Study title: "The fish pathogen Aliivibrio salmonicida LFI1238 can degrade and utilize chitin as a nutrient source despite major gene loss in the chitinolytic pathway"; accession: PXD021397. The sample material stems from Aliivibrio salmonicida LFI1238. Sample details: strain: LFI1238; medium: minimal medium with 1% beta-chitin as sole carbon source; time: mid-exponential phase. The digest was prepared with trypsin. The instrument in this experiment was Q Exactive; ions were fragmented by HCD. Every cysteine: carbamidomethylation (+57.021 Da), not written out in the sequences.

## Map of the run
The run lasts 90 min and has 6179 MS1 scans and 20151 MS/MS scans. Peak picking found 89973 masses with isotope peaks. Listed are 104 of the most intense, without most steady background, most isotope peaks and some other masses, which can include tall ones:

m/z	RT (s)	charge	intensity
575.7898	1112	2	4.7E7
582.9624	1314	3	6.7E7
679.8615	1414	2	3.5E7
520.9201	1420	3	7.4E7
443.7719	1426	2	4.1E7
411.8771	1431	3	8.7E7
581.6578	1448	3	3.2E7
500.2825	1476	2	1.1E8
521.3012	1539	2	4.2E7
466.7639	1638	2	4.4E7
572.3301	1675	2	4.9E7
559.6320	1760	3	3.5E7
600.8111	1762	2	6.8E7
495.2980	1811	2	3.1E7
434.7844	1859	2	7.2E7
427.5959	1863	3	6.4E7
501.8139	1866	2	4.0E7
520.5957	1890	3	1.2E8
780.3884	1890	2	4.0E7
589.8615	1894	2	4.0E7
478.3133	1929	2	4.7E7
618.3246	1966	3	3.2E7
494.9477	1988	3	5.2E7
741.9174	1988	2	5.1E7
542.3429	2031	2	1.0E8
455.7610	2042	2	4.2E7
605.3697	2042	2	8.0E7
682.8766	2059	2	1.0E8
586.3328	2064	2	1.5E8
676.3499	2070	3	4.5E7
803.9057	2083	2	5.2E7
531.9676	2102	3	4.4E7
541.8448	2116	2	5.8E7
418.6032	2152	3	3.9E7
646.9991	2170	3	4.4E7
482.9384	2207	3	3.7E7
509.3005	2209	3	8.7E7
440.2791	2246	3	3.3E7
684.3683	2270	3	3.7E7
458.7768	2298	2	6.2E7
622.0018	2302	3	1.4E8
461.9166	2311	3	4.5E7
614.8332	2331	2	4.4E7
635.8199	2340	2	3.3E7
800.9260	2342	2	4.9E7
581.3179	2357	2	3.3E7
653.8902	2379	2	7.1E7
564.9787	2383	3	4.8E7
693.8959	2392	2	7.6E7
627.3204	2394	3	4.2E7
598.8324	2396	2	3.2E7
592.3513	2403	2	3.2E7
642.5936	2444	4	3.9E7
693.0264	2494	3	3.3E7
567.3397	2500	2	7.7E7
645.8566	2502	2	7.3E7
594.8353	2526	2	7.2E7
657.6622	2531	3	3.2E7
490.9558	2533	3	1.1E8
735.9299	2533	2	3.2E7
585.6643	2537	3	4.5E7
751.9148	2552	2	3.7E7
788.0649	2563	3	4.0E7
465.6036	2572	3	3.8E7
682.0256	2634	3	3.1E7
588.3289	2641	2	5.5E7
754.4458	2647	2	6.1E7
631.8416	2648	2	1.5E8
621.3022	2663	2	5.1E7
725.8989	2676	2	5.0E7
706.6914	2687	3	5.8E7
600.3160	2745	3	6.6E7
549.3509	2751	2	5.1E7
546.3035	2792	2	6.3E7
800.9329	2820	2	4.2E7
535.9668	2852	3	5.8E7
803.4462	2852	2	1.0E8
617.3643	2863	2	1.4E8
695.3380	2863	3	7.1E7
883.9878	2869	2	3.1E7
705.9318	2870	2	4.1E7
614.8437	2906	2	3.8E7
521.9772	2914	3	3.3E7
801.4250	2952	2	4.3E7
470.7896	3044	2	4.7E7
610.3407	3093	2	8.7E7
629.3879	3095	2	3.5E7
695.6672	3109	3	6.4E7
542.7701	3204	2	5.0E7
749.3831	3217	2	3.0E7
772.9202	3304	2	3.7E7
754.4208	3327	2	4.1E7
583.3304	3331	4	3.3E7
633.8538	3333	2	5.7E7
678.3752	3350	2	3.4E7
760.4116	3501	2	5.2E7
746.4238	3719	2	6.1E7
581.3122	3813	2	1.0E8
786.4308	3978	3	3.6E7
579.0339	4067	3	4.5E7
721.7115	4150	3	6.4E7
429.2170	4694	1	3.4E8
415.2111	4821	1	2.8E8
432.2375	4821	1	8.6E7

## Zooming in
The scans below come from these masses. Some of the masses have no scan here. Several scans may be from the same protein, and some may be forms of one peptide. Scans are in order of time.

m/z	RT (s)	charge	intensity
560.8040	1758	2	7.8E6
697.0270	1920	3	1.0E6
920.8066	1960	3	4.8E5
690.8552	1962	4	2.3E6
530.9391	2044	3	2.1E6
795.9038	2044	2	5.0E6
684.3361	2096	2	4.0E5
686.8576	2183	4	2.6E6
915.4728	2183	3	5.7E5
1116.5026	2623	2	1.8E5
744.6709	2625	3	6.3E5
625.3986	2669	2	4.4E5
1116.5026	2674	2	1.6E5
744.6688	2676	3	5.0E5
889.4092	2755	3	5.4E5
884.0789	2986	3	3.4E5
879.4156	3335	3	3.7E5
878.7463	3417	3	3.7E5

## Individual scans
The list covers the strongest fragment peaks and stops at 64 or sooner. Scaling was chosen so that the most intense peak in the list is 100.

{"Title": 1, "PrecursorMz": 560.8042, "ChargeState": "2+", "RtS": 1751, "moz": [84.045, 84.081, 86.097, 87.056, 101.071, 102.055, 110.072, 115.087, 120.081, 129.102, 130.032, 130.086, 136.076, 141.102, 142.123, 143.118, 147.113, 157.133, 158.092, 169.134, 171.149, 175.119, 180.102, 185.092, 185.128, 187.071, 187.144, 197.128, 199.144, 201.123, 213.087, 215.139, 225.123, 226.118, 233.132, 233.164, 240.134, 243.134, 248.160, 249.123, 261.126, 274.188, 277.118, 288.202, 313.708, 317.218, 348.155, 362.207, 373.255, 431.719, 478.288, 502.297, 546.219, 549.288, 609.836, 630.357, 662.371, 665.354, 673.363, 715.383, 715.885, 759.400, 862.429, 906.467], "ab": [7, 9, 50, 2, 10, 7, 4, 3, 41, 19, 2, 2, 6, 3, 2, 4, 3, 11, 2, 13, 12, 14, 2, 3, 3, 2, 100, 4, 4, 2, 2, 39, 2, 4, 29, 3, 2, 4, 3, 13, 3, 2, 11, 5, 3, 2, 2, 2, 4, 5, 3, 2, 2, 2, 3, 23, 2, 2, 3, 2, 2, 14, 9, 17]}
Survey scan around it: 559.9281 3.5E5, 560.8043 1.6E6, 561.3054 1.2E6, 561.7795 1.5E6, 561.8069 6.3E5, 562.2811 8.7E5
Best match: TLFEAGEVVR
Match confidence: very high, 99%
Close rivals: none close
Source protein: Transcription termination/antitermination protein NusG (nusG, B6ENR8)
Peak labels: 187.144 = a2; 86.097 = immonium L/I; 120.081 = immonium F; 215.139 = b2; 630.357 = y6; 906.467 = y8; 175.119 = y1; 759.400 = y7; 249.123 = FE-CO internal; 171.149 = VV-CO internal; 277.118 = FE internal; 84.045 = immonium E-H2O; 102.055 = immonium E; 197.128 = b2-H2O; 373.255 = y3; 199.144 = VV internal; 348.155 = FEA internal; 158.092 = y1-NH3; 274.188 = y2; 187.071 = GE internal; 502.297 = y4; 362.207 = b3

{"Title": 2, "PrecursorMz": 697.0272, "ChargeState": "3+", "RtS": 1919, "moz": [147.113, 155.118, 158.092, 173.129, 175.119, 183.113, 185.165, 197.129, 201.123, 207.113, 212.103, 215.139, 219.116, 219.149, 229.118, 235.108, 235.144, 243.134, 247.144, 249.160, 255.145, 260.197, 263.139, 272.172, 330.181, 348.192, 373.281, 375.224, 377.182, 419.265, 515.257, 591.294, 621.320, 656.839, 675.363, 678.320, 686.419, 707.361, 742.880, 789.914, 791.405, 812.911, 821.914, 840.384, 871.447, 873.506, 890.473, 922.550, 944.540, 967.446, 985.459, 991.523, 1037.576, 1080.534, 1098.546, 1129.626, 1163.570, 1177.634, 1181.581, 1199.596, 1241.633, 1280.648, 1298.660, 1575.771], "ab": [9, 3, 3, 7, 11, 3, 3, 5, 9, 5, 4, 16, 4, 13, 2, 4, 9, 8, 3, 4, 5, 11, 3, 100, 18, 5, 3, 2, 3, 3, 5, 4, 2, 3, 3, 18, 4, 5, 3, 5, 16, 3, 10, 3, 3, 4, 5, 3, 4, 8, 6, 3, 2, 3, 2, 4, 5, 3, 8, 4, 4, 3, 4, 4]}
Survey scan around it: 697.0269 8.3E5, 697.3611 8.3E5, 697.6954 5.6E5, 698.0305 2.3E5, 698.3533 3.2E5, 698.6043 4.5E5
Best match: LSFVGTATAGM[+15.9949]DHVNQALLK
Match confidence: high, 90%
Close rivals: none close
Source protein: Erythronate-4-phosphate dehydrogenase (pdxB, B6EIW3)
Peak labels: 330.181 = b3-H2O; 260.197 = y2; 821.914 = y16++; 147.113 = y1; 201.123 = b2; 173.129 = a2; 789.914 = y16-CH4SO++; 707.361 = y13++; 348.192 = b3; 686.419 = y6; 1241.633 = y11; 812.911 = y16-H2O++; 183.113 = b2-H2O; 675.363 = y13-CH4SO++; 656.839 = y12++; 373.281 = y3; 871.447 = y17++; 1177.634 = y11-CH4SO; 742.880 = y14++; 922.550 = y8; 621.320 = y11++; 1037.576 = y9
Likely co-fragmented peptide: ELVEQRDDLTVIYQDPR/3 at m/z 697.02, with 175.119 = y1; 243.134 = b2; 272.172 = y2; 515.257 = y4; 678.320 = y5; 791.405 = y6; 890.473 = y7; 985.459 = b8; 991.523 = y8; 1098.546 = b9; 1199.596 = b10; 1298.660 = b11

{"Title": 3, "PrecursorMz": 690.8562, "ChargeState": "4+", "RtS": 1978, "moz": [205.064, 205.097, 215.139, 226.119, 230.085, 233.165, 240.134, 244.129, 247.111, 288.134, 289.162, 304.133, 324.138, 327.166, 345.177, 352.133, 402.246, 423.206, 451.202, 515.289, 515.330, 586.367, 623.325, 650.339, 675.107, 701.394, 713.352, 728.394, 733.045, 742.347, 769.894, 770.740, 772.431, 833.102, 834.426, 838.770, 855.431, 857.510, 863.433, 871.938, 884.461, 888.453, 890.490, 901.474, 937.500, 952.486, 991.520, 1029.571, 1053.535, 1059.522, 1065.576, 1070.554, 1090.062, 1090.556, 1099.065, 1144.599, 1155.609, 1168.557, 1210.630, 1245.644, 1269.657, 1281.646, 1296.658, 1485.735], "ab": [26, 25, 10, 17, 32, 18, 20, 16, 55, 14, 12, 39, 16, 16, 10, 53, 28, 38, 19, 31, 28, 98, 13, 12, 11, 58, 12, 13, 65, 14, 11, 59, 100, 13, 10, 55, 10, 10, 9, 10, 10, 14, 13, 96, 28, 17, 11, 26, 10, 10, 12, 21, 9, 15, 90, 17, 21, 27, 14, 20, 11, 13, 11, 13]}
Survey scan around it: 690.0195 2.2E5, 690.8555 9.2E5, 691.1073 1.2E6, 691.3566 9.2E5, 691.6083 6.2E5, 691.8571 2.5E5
Best match: VM[+15.9949]GFIGGTSDRPAPITDKEADAILNR
Match confidence: very high, 99%
Close rivals: none close
Source protein: Transcription termination/antitermination protein NusG (nusG, B6ENR8)
Peak labels: 772.431 = y7; 586.367 = y5; 901.474 = y8; 1099.065 = y21++; 733.045 = y21+++; 770.740 = y22+++; 701.394 = y6; 247.111 = b2; 838.770 = y24+++; 352.133 = M[+15.9949]GF internal; 304.133 = b3; 423.206 = a4; 515.289 = y9++; 515.330 = y4; 402.246 = y3; 205.064 = M[+15.9949]G internal; 1029.571 = y9; 205.097 = GF internal; 1070.554 = y20++; 1155.609 = y22++; 1245.644 = y11; 240.134 = b3-CH4SO; 451.202 = b4; 1144.599 = y10; 327.166 = TDK-H2O internal; 244.129 = DK internal; 1090.556 = y21-NH3++; 623.325 = y11++; 728.394 = y13++; 890.490 = y16++; 289.162 = y2; 991.520 = y18++; 215.139 = IT internal; 345.177 = TDK internal; 1090.062 = y21-H2O++

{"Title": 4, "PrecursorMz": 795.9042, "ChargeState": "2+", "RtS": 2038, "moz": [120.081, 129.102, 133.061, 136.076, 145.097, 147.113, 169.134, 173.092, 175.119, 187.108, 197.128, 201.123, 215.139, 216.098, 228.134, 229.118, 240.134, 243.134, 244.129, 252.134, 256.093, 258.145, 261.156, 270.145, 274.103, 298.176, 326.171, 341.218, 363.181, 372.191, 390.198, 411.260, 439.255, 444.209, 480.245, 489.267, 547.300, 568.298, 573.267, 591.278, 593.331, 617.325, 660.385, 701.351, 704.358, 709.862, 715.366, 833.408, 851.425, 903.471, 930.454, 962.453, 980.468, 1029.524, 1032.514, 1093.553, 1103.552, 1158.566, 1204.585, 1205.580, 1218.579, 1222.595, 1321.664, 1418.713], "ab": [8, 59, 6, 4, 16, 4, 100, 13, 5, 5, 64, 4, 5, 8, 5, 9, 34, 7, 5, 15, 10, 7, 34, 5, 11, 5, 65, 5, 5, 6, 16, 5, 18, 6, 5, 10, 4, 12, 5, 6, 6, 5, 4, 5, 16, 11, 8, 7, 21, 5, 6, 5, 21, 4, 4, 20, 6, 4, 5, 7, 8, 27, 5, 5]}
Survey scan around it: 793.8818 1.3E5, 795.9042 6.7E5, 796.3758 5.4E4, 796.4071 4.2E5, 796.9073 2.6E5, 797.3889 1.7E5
Best match: ATPVELEFSQVEKN
Match confidence: very high, 99%
Close rivals: none close
Source protein: Transcription termination/antitermination protein NusG (nusG, B6ENR8)
Peak labels: 326.171 = PVE internal; 261.156 = y2; 1222.595 = y10; 980.468 = y8; 851.425 = y7; 1093.553 = y9; 439.255 = PVEL internal; 704.358 = y6; 390.198 = y3; 145.097 = a2; 252.134 = b3-H2O; 173.092 = b2; 568.298 = PVELE internal; 709.862 = y12++; 489.267 = y4; 120.081 = immonium F; 715.366 = PVELEF internal; 833.408 = y7-H2O; 1205.580 = y10-H2O iso1; 444.209 = SQVE internal; 593.331 = b6-H2O; 133.061 = y1; 372.191 = y3-H2O; 480.245 = b5-H2O; 1321.664 = y11; 1204.585 = y10-H2O; 244.129 = y2-NH3; 962.453 = y8-H2O; 298.176 = TPV internal; 270.145 = b3; 1418.713 = y12; 701.351 = y12-NH3++; 617.325 = y5
Likely co-fragmented peptide: ASDVDAENELALGMR/2 at m/z 795.88, with 175.119 = y1; 274.103 = b3; 363.181 = y3; 547.300 = y5; 660.385 = y6; 903.471 = y8; 1032.514 = y9; 1103.552 = y10; 1218.579 = y11

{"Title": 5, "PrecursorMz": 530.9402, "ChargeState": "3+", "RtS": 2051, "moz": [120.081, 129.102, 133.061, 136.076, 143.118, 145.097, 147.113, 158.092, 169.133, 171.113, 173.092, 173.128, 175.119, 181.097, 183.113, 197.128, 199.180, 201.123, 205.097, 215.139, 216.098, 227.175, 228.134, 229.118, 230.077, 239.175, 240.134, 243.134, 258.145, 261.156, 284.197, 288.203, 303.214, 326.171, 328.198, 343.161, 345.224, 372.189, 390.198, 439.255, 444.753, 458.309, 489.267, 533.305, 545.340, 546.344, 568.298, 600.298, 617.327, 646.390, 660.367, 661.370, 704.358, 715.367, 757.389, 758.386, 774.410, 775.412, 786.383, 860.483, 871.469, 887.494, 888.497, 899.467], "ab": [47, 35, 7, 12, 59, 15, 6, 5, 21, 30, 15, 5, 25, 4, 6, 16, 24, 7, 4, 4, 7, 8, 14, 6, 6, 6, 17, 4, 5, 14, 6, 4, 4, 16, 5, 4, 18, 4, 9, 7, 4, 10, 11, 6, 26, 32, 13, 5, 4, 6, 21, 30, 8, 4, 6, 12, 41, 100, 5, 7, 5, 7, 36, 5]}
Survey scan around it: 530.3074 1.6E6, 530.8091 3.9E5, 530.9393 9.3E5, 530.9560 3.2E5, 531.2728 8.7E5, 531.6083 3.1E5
Same neutral mass as scan 4, at another charge and at about the same time. The peaks in common include that scan's b2, y1, y2, y3, y4, y5 and y6.
Best match: ATPVELEFSQVEKN
Match confidence: very high, 99%
Close rivals: none close
Source protein: Transcription termination/antitermination protein NusG (nusG, B6ENR8)
Peak labels: 120.081 = immonium F; 173.092 = b2; 145.097 = a2; 261.156 = y2; 489.267 = y4; 390.198 = y3; 704.358 = y6; 133.061 = y1; 600.298 = y5-NH3; 372.189 = y3-H2O; 617.327 = y5

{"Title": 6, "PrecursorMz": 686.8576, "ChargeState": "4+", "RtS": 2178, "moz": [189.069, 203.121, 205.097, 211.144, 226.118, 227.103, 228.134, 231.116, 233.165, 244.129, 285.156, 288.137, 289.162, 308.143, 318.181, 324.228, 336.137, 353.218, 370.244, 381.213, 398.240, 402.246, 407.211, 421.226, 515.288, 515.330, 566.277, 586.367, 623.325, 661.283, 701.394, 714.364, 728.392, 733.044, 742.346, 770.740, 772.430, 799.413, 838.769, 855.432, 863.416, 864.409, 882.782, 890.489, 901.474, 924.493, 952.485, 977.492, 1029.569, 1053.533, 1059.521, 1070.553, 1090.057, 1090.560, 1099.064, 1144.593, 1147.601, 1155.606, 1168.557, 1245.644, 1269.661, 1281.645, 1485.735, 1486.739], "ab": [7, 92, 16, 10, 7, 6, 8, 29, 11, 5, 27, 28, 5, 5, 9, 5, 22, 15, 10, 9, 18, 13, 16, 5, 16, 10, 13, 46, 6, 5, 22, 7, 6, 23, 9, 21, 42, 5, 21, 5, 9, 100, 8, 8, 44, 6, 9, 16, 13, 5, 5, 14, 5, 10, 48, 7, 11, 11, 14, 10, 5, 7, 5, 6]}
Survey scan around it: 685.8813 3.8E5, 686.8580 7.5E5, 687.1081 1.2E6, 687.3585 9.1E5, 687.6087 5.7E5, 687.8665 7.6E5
Compared with scan 3, the neutral mass is about 15.99 Da lighter. Shared peaks include scan 3's y13++, y16++, y20++, y21++, y21+++, y22++, y22+++ and y24+++. Moved by the same mass: that scan's b2 to 231.116, b3 to 288.137.
Best match: VMGFIGGTSDRPAPITDKEADAILNR
Match confidence: very high, 99%
Close rivals: none close
Source protein: Transcription termination/antitermination protein NusG (nusG, B6ENR8)
Peak labels: 203.121 = a2; 1099.064 = y21++; 586.367 = y5; 901.474 = y8; 772.430 = y7; 231.116 = b2; 288.137 = b3; 733.044 = y21+++; 336.137 = MGF internal; 701.394 = y6; 838.769 = y24+++; 770.740 = y22+++; 515.288 = y9++; 205.097 = GF internal; 1070.553 = y20++; 1029.569 = y9; 402.246 = y3; 1155.606 = y22++; 1090.560 = y21-NH3++; 515.330 = y4; 1245.644 = y11; 211.144 = PI internal; 318.181 = GFI internal; 890.489 = y16++; 228.134 = LN internal; 1144.593 = y10; 189.069 = MG internal; 728.392 = y13++; 623.325 = y11++; 244.129 = DK internal; 1090.057 = y21-H2O++; 289.162 = y2

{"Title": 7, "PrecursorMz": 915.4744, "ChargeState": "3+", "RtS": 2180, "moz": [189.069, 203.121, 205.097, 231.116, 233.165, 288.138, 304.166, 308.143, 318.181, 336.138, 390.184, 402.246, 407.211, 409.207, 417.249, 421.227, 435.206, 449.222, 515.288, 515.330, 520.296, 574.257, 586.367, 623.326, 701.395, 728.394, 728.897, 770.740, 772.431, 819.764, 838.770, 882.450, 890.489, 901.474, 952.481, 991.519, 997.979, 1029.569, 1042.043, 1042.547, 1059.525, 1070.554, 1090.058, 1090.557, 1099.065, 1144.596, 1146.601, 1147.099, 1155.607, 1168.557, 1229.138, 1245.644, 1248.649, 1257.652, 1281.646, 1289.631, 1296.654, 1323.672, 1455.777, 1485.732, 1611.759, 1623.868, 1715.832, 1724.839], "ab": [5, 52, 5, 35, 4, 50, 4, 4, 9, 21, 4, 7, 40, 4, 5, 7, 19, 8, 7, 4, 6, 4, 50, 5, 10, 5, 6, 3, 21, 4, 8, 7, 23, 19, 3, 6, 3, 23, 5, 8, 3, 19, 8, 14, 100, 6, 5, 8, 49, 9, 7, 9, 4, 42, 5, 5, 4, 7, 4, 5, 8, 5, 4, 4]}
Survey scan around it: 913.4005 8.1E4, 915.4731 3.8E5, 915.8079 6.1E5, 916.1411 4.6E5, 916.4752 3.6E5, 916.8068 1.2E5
Same neutral mass as scan 6, at another charge and at about the same time. Shared peaks include that scan's y11, y11++, y13++, y16++, y20++, y21++, y22++ and y24+++.
Best match: VMGFIGGTSDRPAPITDKEADAILNR
Match confidence: very high, 99%
Close rivals: none close
Source protein: Transcription termination/antitermination protein NusG (nusG, B6ENR8)
Peak labels: 1099.065 = y21++; 203.121 = a2; 586.367 = y5; 288.138 = b3; 1155.607 = y22++; 1257.652 = y24++; 407.211 = a4; 231.116 = b2; 890.489 = y16++; 1029.569 = y9; 772.431 = y7; 336.138 = MGF internal; 435.206 = b4; 901.474 = y8; 1070.554 = y20++; 1090.557 = y21-NH3++; 701.395 = y6; 318.181 = GFI internal; 1245.644 = y11; 449.222 = MGFI internal; 838.770 = y24+++; 1042.547 = y19++ iso1; 1090.058 = y21-H2O++; 1147.099 = y22-NH3++; 882.450 = y25+++; 1229.138 = y23++; 402.246 = y3; 515.288 = y9++; 1144.596 = y10; 728.897 = y13++ iso1; 991.519 = y18++; 1042.043 = y19++; 623.326 = y11++; 1623.868 = y15; 728.394 = y13++; 1289.631 = b13; 189.069 = MG internal; 1146.601 = y22-H2O++; 205.097 = GF internal; 1248.649 = y24-H2O++; 515.330 = y4; 1455.777 = y13; 819.764 = y23+++; 1715.832 = b17

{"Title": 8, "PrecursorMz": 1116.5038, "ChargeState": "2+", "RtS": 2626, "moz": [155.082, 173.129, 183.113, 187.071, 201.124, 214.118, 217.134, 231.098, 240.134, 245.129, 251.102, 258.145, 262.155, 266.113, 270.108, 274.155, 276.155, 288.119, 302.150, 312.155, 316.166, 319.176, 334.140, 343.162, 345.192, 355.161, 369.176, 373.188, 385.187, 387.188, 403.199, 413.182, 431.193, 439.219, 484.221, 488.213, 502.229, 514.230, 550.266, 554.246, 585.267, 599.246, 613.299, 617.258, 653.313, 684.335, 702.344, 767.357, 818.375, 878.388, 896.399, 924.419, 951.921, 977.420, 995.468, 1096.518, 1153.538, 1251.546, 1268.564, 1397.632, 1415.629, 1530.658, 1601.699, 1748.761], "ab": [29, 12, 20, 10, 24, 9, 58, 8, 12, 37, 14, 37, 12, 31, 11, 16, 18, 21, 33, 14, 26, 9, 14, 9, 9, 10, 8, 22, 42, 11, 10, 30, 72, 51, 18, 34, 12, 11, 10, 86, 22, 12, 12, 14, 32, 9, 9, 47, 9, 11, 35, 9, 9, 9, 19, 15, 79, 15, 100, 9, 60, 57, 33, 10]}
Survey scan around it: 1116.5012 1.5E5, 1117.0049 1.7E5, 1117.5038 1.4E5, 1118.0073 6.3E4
Best match: VTEGPFADFN[+0.9840]GTVENVDYEK
Match confidence: very high, 99%
Close rivals: none close
Source protein: Transcription termination/antitermination protein NusG (nusG, B6ENR8)
Peak labels: 1268.564 = y11; 554.246 = y4; 1153.538 = y10; 431.193 = EGPF internal; 1415.629 = y12; 217.134 = PF-CO internal; 1530.658 = y13; 439.219 = y3; 767.357 = y6; 258.145 = y2-H2O; 245.129 = PF internal; 896.399 = y7; 302.150 = GPF internal; 1601.699 = y14; 653.313 = y5; 155.082 = GP internal; 316.166 = PFA internal; 201.124 = b2; 373.188 = GPFA internal; 288.119 = TEG internal; 183.113 = b2-H2O; 995.468 = y8; 276.155 = y2; 1096.518 = y9; 1251.546 = y11-NH3; 312.155 = b3-H2O; 334.140 = FAD internal; 613.299 = b6-H2O; 173.129 = a2; 270.108 = TEG-H2O internal; 878.388 = y7-H2O; 387.188 = b4; 187.071 = EG internal; 1748.761 = y15; 702.344 = b7; 684.335 = b7-H2O; 1397.632 = y12-H2O; 951.921 = y17++; 343.162 = VEN internal; 214.118 = NV internal; 231.098 = TE internal; 369.176 = b4-H2O

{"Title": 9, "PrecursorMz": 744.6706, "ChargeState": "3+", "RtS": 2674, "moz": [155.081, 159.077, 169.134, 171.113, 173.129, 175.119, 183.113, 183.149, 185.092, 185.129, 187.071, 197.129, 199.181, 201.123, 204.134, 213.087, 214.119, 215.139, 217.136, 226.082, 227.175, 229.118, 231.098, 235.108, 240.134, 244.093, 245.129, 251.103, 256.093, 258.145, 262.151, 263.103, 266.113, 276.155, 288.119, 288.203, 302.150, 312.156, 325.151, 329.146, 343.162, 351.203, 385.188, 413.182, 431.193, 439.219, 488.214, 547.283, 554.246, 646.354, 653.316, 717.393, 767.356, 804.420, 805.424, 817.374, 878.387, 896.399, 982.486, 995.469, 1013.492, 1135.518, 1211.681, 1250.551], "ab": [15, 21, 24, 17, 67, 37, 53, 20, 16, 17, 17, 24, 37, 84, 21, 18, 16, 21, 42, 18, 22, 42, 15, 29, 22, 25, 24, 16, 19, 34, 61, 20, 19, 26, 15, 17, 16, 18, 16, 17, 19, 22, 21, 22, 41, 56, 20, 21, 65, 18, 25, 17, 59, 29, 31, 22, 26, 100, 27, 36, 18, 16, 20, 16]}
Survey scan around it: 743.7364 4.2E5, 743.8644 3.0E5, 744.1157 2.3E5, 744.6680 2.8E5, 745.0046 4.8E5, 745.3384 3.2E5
The same neutral mass as scan 8, at another charge. Shared peaks include that scan's b2, y2, y3, y4, y5, y6, y7 and y8.
Best match: VTEGPFADFN[+0.9840]GTVENVDYEK
Match confidence: high, 90%
Close rivals: none close
Source protein: Transcription termination/antitermination protein NusG (nusG, B6ENR8)
Peak labels: 896.399 = y7; 201.123 = b2; 173.129 = a2; 554.246 = y4; 767.356 = y6; 439.219 = y3; 183.113 = b2-H2O; 431.193 = EGPF internal; 995.469 = y8; 258.145 = y2-H2O; 276.155 = y2; 878.387 = y7-H2O; 653.316 = y5; 817.374 = b8; 343.162 = VEN internal; 312.156 = b3-H2O; 329.146 = NVD internal; 1250.551 = y11-H2O; 302.150 = GPF internal; 325.151 = VEN-H2O internal; 1135.518 = y10-H2O; 288.119 = TEG internal

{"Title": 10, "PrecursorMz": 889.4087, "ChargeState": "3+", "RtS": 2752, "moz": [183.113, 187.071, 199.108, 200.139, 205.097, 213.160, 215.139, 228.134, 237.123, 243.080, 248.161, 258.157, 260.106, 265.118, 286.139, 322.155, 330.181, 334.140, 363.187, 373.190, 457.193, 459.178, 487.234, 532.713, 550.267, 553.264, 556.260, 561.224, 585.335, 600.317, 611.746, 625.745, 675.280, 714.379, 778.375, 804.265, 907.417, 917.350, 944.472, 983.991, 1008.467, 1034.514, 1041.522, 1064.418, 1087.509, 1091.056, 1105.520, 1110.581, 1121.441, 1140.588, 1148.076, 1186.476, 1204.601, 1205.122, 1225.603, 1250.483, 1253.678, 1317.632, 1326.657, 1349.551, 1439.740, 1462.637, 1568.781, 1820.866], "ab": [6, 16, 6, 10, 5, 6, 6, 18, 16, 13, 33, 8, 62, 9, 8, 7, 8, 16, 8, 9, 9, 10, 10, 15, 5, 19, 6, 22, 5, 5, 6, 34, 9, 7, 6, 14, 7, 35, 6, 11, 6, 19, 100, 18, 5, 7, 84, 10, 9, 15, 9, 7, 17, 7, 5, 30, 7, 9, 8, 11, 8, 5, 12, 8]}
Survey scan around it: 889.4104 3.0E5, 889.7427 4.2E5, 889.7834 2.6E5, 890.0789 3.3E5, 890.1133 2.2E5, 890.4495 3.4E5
Best match: M[+31.9898]HNMEELFGEVLVPTEEVVEM[+15.9949]R
Match confidence: low, 45%
Close rivals: MHNM[+31.9898]EELFGEVLVPTEEVVEM[+15.9949]R [low, 45%]
Source protein: Transcription termination/antitermination protein NusG (nusG, B6ENR8)
Peak labels, taking the likeliest candidate: 1041.522 = y9-CH4SO; 1105.520 = y9; 917.350 = b7; 625.745 = b10++; 1250.483 = b10; 561.224 = b9++; 553.264 = y9++; 1064.418 = b8; 334.140 = FGE internal; 1140.588 = y10-CH4SO; 532.713 = b8++; 804.265 = b6; 1349.551 = b11; 459.178 = b7++; 1121.441 = b9; 457.193 = PTEE internal; 675.280 = b11++; 286.139 = GEV internal; 258.157 = y2-CH4SO; 714.379 = y6-CH4SO; 1253.678 = y11-CH4SO; 322.155 = y2; 907.417 = y7; 1008.467 = y8; 944.472 = y8-CH4SO; 778.375 = y6; 556.260 = PTEEV internal; 550.267 = y4; 1462.637 = b12; 1087.509 = y9-H2O; 585.335 = y5-CH4SO

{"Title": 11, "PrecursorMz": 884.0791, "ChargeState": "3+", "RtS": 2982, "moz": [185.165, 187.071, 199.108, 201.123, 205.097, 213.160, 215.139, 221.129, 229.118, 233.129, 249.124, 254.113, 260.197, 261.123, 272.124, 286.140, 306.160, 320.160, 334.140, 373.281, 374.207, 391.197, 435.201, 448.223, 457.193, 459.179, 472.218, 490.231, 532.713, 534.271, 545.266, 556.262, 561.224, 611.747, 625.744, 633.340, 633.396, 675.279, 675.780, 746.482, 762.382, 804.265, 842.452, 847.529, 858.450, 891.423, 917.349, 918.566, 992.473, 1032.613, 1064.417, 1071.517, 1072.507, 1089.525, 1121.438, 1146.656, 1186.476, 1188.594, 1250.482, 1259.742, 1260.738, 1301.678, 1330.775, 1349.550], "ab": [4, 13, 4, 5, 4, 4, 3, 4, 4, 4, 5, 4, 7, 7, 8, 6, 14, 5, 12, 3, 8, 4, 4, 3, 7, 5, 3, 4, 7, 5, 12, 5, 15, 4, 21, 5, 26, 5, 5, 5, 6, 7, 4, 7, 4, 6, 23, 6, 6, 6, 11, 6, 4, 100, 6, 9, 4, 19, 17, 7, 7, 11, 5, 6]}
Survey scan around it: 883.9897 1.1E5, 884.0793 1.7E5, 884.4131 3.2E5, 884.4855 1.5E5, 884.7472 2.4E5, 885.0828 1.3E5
Best match: M[+15.9949]HNM[+15.9949]EELFGEVLVPTEEVVEMR
Match confidence: very high, 99%
Close rivals: none close
Source protein: Transcription termination/antitermination protein NusG (nusG, B6ENR8)
Peak labels: 1089.525 = y9; 917.349 = b7; 625.744 = b10++; 1188.594 = y10; 1250.482 = b10; 561.224 = b9++; 306.160 = y2; 187.071 = GE internal; 545.266 = y9++; 334.140 = FGE internal; 1064.417 = b8; 1301.678 = y11; 532.713 = b8++; 804.265 = b6; 457.193 = PTEE internal; 891.423 = y7; 1349.550 = b11; 286.140 = GEV internal; 1121.438 = b9; 762.382 = y6; 992.473 = y8; 1071.517 = y9-H2O; 675.780 = b11++ iso1; 201.123 = EV-CO internal; 675.279 = b11++; 459.179 = b7++; 633.340 = y5; 534.271 = y4; 556.262 = PTEEV internal; 229.118 = EV internal; 185.165 = VL-CO internal; 205.097 = FG internal; 1072.507 = y9-NH3; 213.160 = VL internal; 199.108 = PT internal; 435.201 = y3; 1186.476 = b10-CH4SO

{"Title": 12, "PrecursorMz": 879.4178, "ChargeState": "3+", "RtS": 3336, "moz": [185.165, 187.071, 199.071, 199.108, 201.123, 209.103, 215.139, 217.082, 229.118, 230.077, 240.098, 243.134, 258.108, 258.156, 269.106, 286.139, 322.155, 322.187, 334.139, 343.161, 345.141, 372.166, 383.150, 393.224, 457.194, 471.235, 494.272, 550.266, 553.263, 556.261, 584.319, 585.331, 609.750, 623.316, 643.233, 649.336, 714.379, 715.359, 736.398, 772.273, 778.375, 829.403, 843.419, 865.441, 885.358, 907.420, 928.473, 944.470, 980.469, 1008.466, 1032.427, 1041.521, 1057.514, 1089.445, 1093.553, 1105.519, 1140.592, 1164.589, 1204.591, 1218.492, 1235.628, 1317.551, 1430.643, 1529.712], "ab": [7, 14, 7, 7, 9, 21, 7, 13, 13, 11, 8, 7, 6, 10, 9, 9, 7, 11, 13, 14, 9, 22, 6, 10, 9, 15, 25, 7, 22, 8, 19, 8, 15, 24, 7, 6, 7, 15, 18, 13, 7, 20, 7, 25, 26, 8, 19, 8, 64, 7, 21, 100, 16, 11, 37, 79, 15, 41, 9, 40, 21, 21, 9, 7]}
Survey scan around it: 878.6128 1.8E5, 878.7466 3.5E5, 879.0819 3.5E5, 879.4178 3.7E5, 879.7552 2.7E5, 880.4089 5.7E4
Best match: MHNMEELFGEVLVPTEEVVEM[+15.9949]R with an M+2 precursor
Match confidence: very high, 99%
Close rivals: none close
Source protein: Transcription termination/antitermination protein NusG (nusG, B6ENR8)
Peak labels: 1041.521 = y9-CH4SO; 1105.519 = y9; 1218.492 = b10; 885.358 = b7; 553.263 = y9++; 1317.551 = b11; 1032.427 = b8; 609.750 = b10++; 1140.592 = y10-CH4SO; 334.139 = FGE internal; 772.273 = b6; 1089.445 = b9; 258.156 = y2-CH4SO; 269.106 = b2; 1430.643 = b12; 1204.591 = y10; 286.139 = GEV internal; 457.194 = PTEE internal; 585.331 = y5-CH4SO; 556.261 = PTEEV internal; 907.420 = y7; 944.470 = y8-CH4SO; 322.155 = y2; 714.379 = y6-CH4SO; 843.419 = y7-CH4SO; 550.266 = y4; 778.375 = y6; 1529.712 = b13; 1008.466 = y8; 643.233 = b5; 649.336 = y5; 383.150 = b3

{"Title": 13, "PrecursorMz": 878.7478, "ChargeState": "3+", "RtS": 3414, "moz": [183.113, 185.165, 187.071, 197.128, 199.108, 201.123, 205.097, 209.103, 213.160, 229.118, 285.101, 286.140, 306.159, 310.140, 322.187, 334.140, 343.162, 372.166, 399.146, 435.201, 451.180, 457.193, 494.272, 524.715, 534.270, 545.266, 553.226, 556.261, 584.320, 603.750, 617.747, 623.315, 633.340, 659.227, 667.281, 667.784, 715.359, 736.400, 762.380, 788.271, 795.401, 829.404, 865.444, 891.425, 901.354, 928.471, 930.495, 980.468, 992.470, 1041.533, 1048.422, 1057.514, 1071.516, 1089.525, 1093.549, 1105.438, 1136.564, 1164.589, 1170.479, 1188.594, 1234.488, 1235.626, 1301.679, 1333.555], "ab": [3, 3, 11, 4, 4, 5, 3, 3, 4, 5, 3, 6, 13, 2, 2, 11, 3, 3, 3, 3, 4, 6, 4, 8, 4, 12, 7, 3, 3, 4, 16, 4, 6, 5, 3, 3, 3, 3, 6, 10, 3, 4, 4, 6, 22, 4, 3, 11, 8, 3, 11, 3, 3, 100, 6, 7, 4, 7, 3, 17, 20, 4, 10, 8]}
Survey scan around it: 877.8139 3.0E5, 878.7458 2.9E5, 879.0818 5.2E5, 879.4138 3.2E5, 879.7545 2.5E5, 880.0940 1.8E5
Compared with scan 11, the neutral mass is about 15.99 Da lighter. The peaks in common include that scan's y5, y6, y7, y8, y9, y9++, y10 and y11. Shifted by that mass, divided by the ion's charge: scan 11's b6 to 788.271, b7 to 901.354, b7++ to 451.180, b8 to 1048.422, b8++ to 524.715.
Best match: M[+15.9949]HNMEELFGEVLVPTEEVVEMR
Match confidence: very high, 98%
Close rivals: none close
Source protein: Transcription termination/antitermination protein NusG (nusG, B6ENR8)
Peak labels: 1089.525 = y9; 901.354 = b7; 1234.488 = b10; 1188.594 = y10; 617.747 = b10++; 306.159 = y2; 545.266 = y9++; 187.071 = GE internal; 1048.422 = b8; 334.140 = FGE internal; 1301.679 = y11; 788.271 = b6; 524.715 = b8++; 1333.555 = b11; 992.470 = y8; 553.226 = b9++; 1105.438 = b9; 891.425 = y7; 286.140 = GEV internal; 762.380 = y6; 457.193 = PTEE internal; 633.340 = y5; 229.118 = EV internal; 201.123 = EV-CO internal; 659.227 = b5; 451.180 = b7++; 197.128 = VP internal; 534.270 = y4; 213.160 = VL internal; 199.108 = PT internal; 205.097 = FG internal; 556.261 = PTEEV internal; 1071.516 = y9-H2O; 285.101 = b2; 667.784 = b11++ iso1; 185.165 = VL-CO internal; 435.201 = y3; 667.281 = b11++; 399.146 = b3
Likely co-fragmented peptide: AHYVLMNVESEQAAIDELETAFR/3 at m/z 879.43, with 209.103 = b2; 322.187 = y2; 372.166 = b3; 494.272 = y4; 584.320 = b5; 623.315 = y5; 715.359 = b6; 736.400 = y6; 829.404 = b7; 865.444 = y7; 928.471 = b8; 980.468 = y8; 1057.514 = b9; 1093.549 = y9; 1164.589 = y10; 1235.626 = y11

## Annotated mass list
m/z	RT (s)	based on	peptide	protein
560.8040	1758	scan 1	TLFEAGEVVR	nusG
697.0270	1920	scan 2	LSFVGTATAGM[+15.9949]DHVNQALLK	pdxB
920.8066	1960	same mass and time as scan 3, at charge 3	VM[+15.9949]GFIGGTSDRPAPITDKEADAILNR	nusG
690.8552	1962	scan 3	VM[+15.9949]GFIGGTSDRPAPITDKEADAILNR	nusG
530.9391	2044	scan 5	ATPVELEFSQVEKN	nusG
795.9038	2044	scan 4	ATPVELEFSQVEKN	nusG
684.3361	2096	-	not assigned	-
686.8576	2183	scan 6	VMGFIGGTSDRPAPITDKEADAILNR	nusG
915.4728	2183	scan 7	VMGFIGGTSDRPAPITDKEADAILNR	nusG
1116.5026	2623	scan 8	VTEGPFADFN[+0.9840]GTVENVDYEK	nusG
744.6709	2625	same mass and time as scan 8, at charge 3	VTEGPFADFN[+0.9840]GTVENVDYEK	nusG
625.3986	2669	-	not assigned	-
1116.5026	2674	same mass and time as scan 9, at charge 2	VTEGPFADFN[+0.9840]GTVENVDYEK	nusG
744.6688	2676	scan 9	VTEGPFADFN[+0.9840]GTVENVDYEK	nusG
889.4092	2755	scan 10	M[+31.9898]HNMEELFGEVLVPTEEVVEM[+15.9949]R (site uncertain)	nusG
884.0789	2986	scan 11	M[+15.9949]HNM[+15.9949]EELFGEVLVPTEEVVEMR	nusG
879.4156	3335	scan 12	MHNMEELFGEVLVPTEEVVEM[+15.9949]R with an M+2 precursor	nusG
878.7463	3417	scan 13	M[+15.9949]HNMEELFGEVLVPTEEVVEMR	nusG

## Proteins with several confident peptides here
- Scans 1, 3, 4, 5, 6, 7, 8, 9, 10, 11, 12 and 13: 5 peptides of Transcription termination/antitermination protein NusG (nusG, B6ENR8). These scans cover residues 32-53, 89-114, 126-155 and 168-181 of its 181 residues.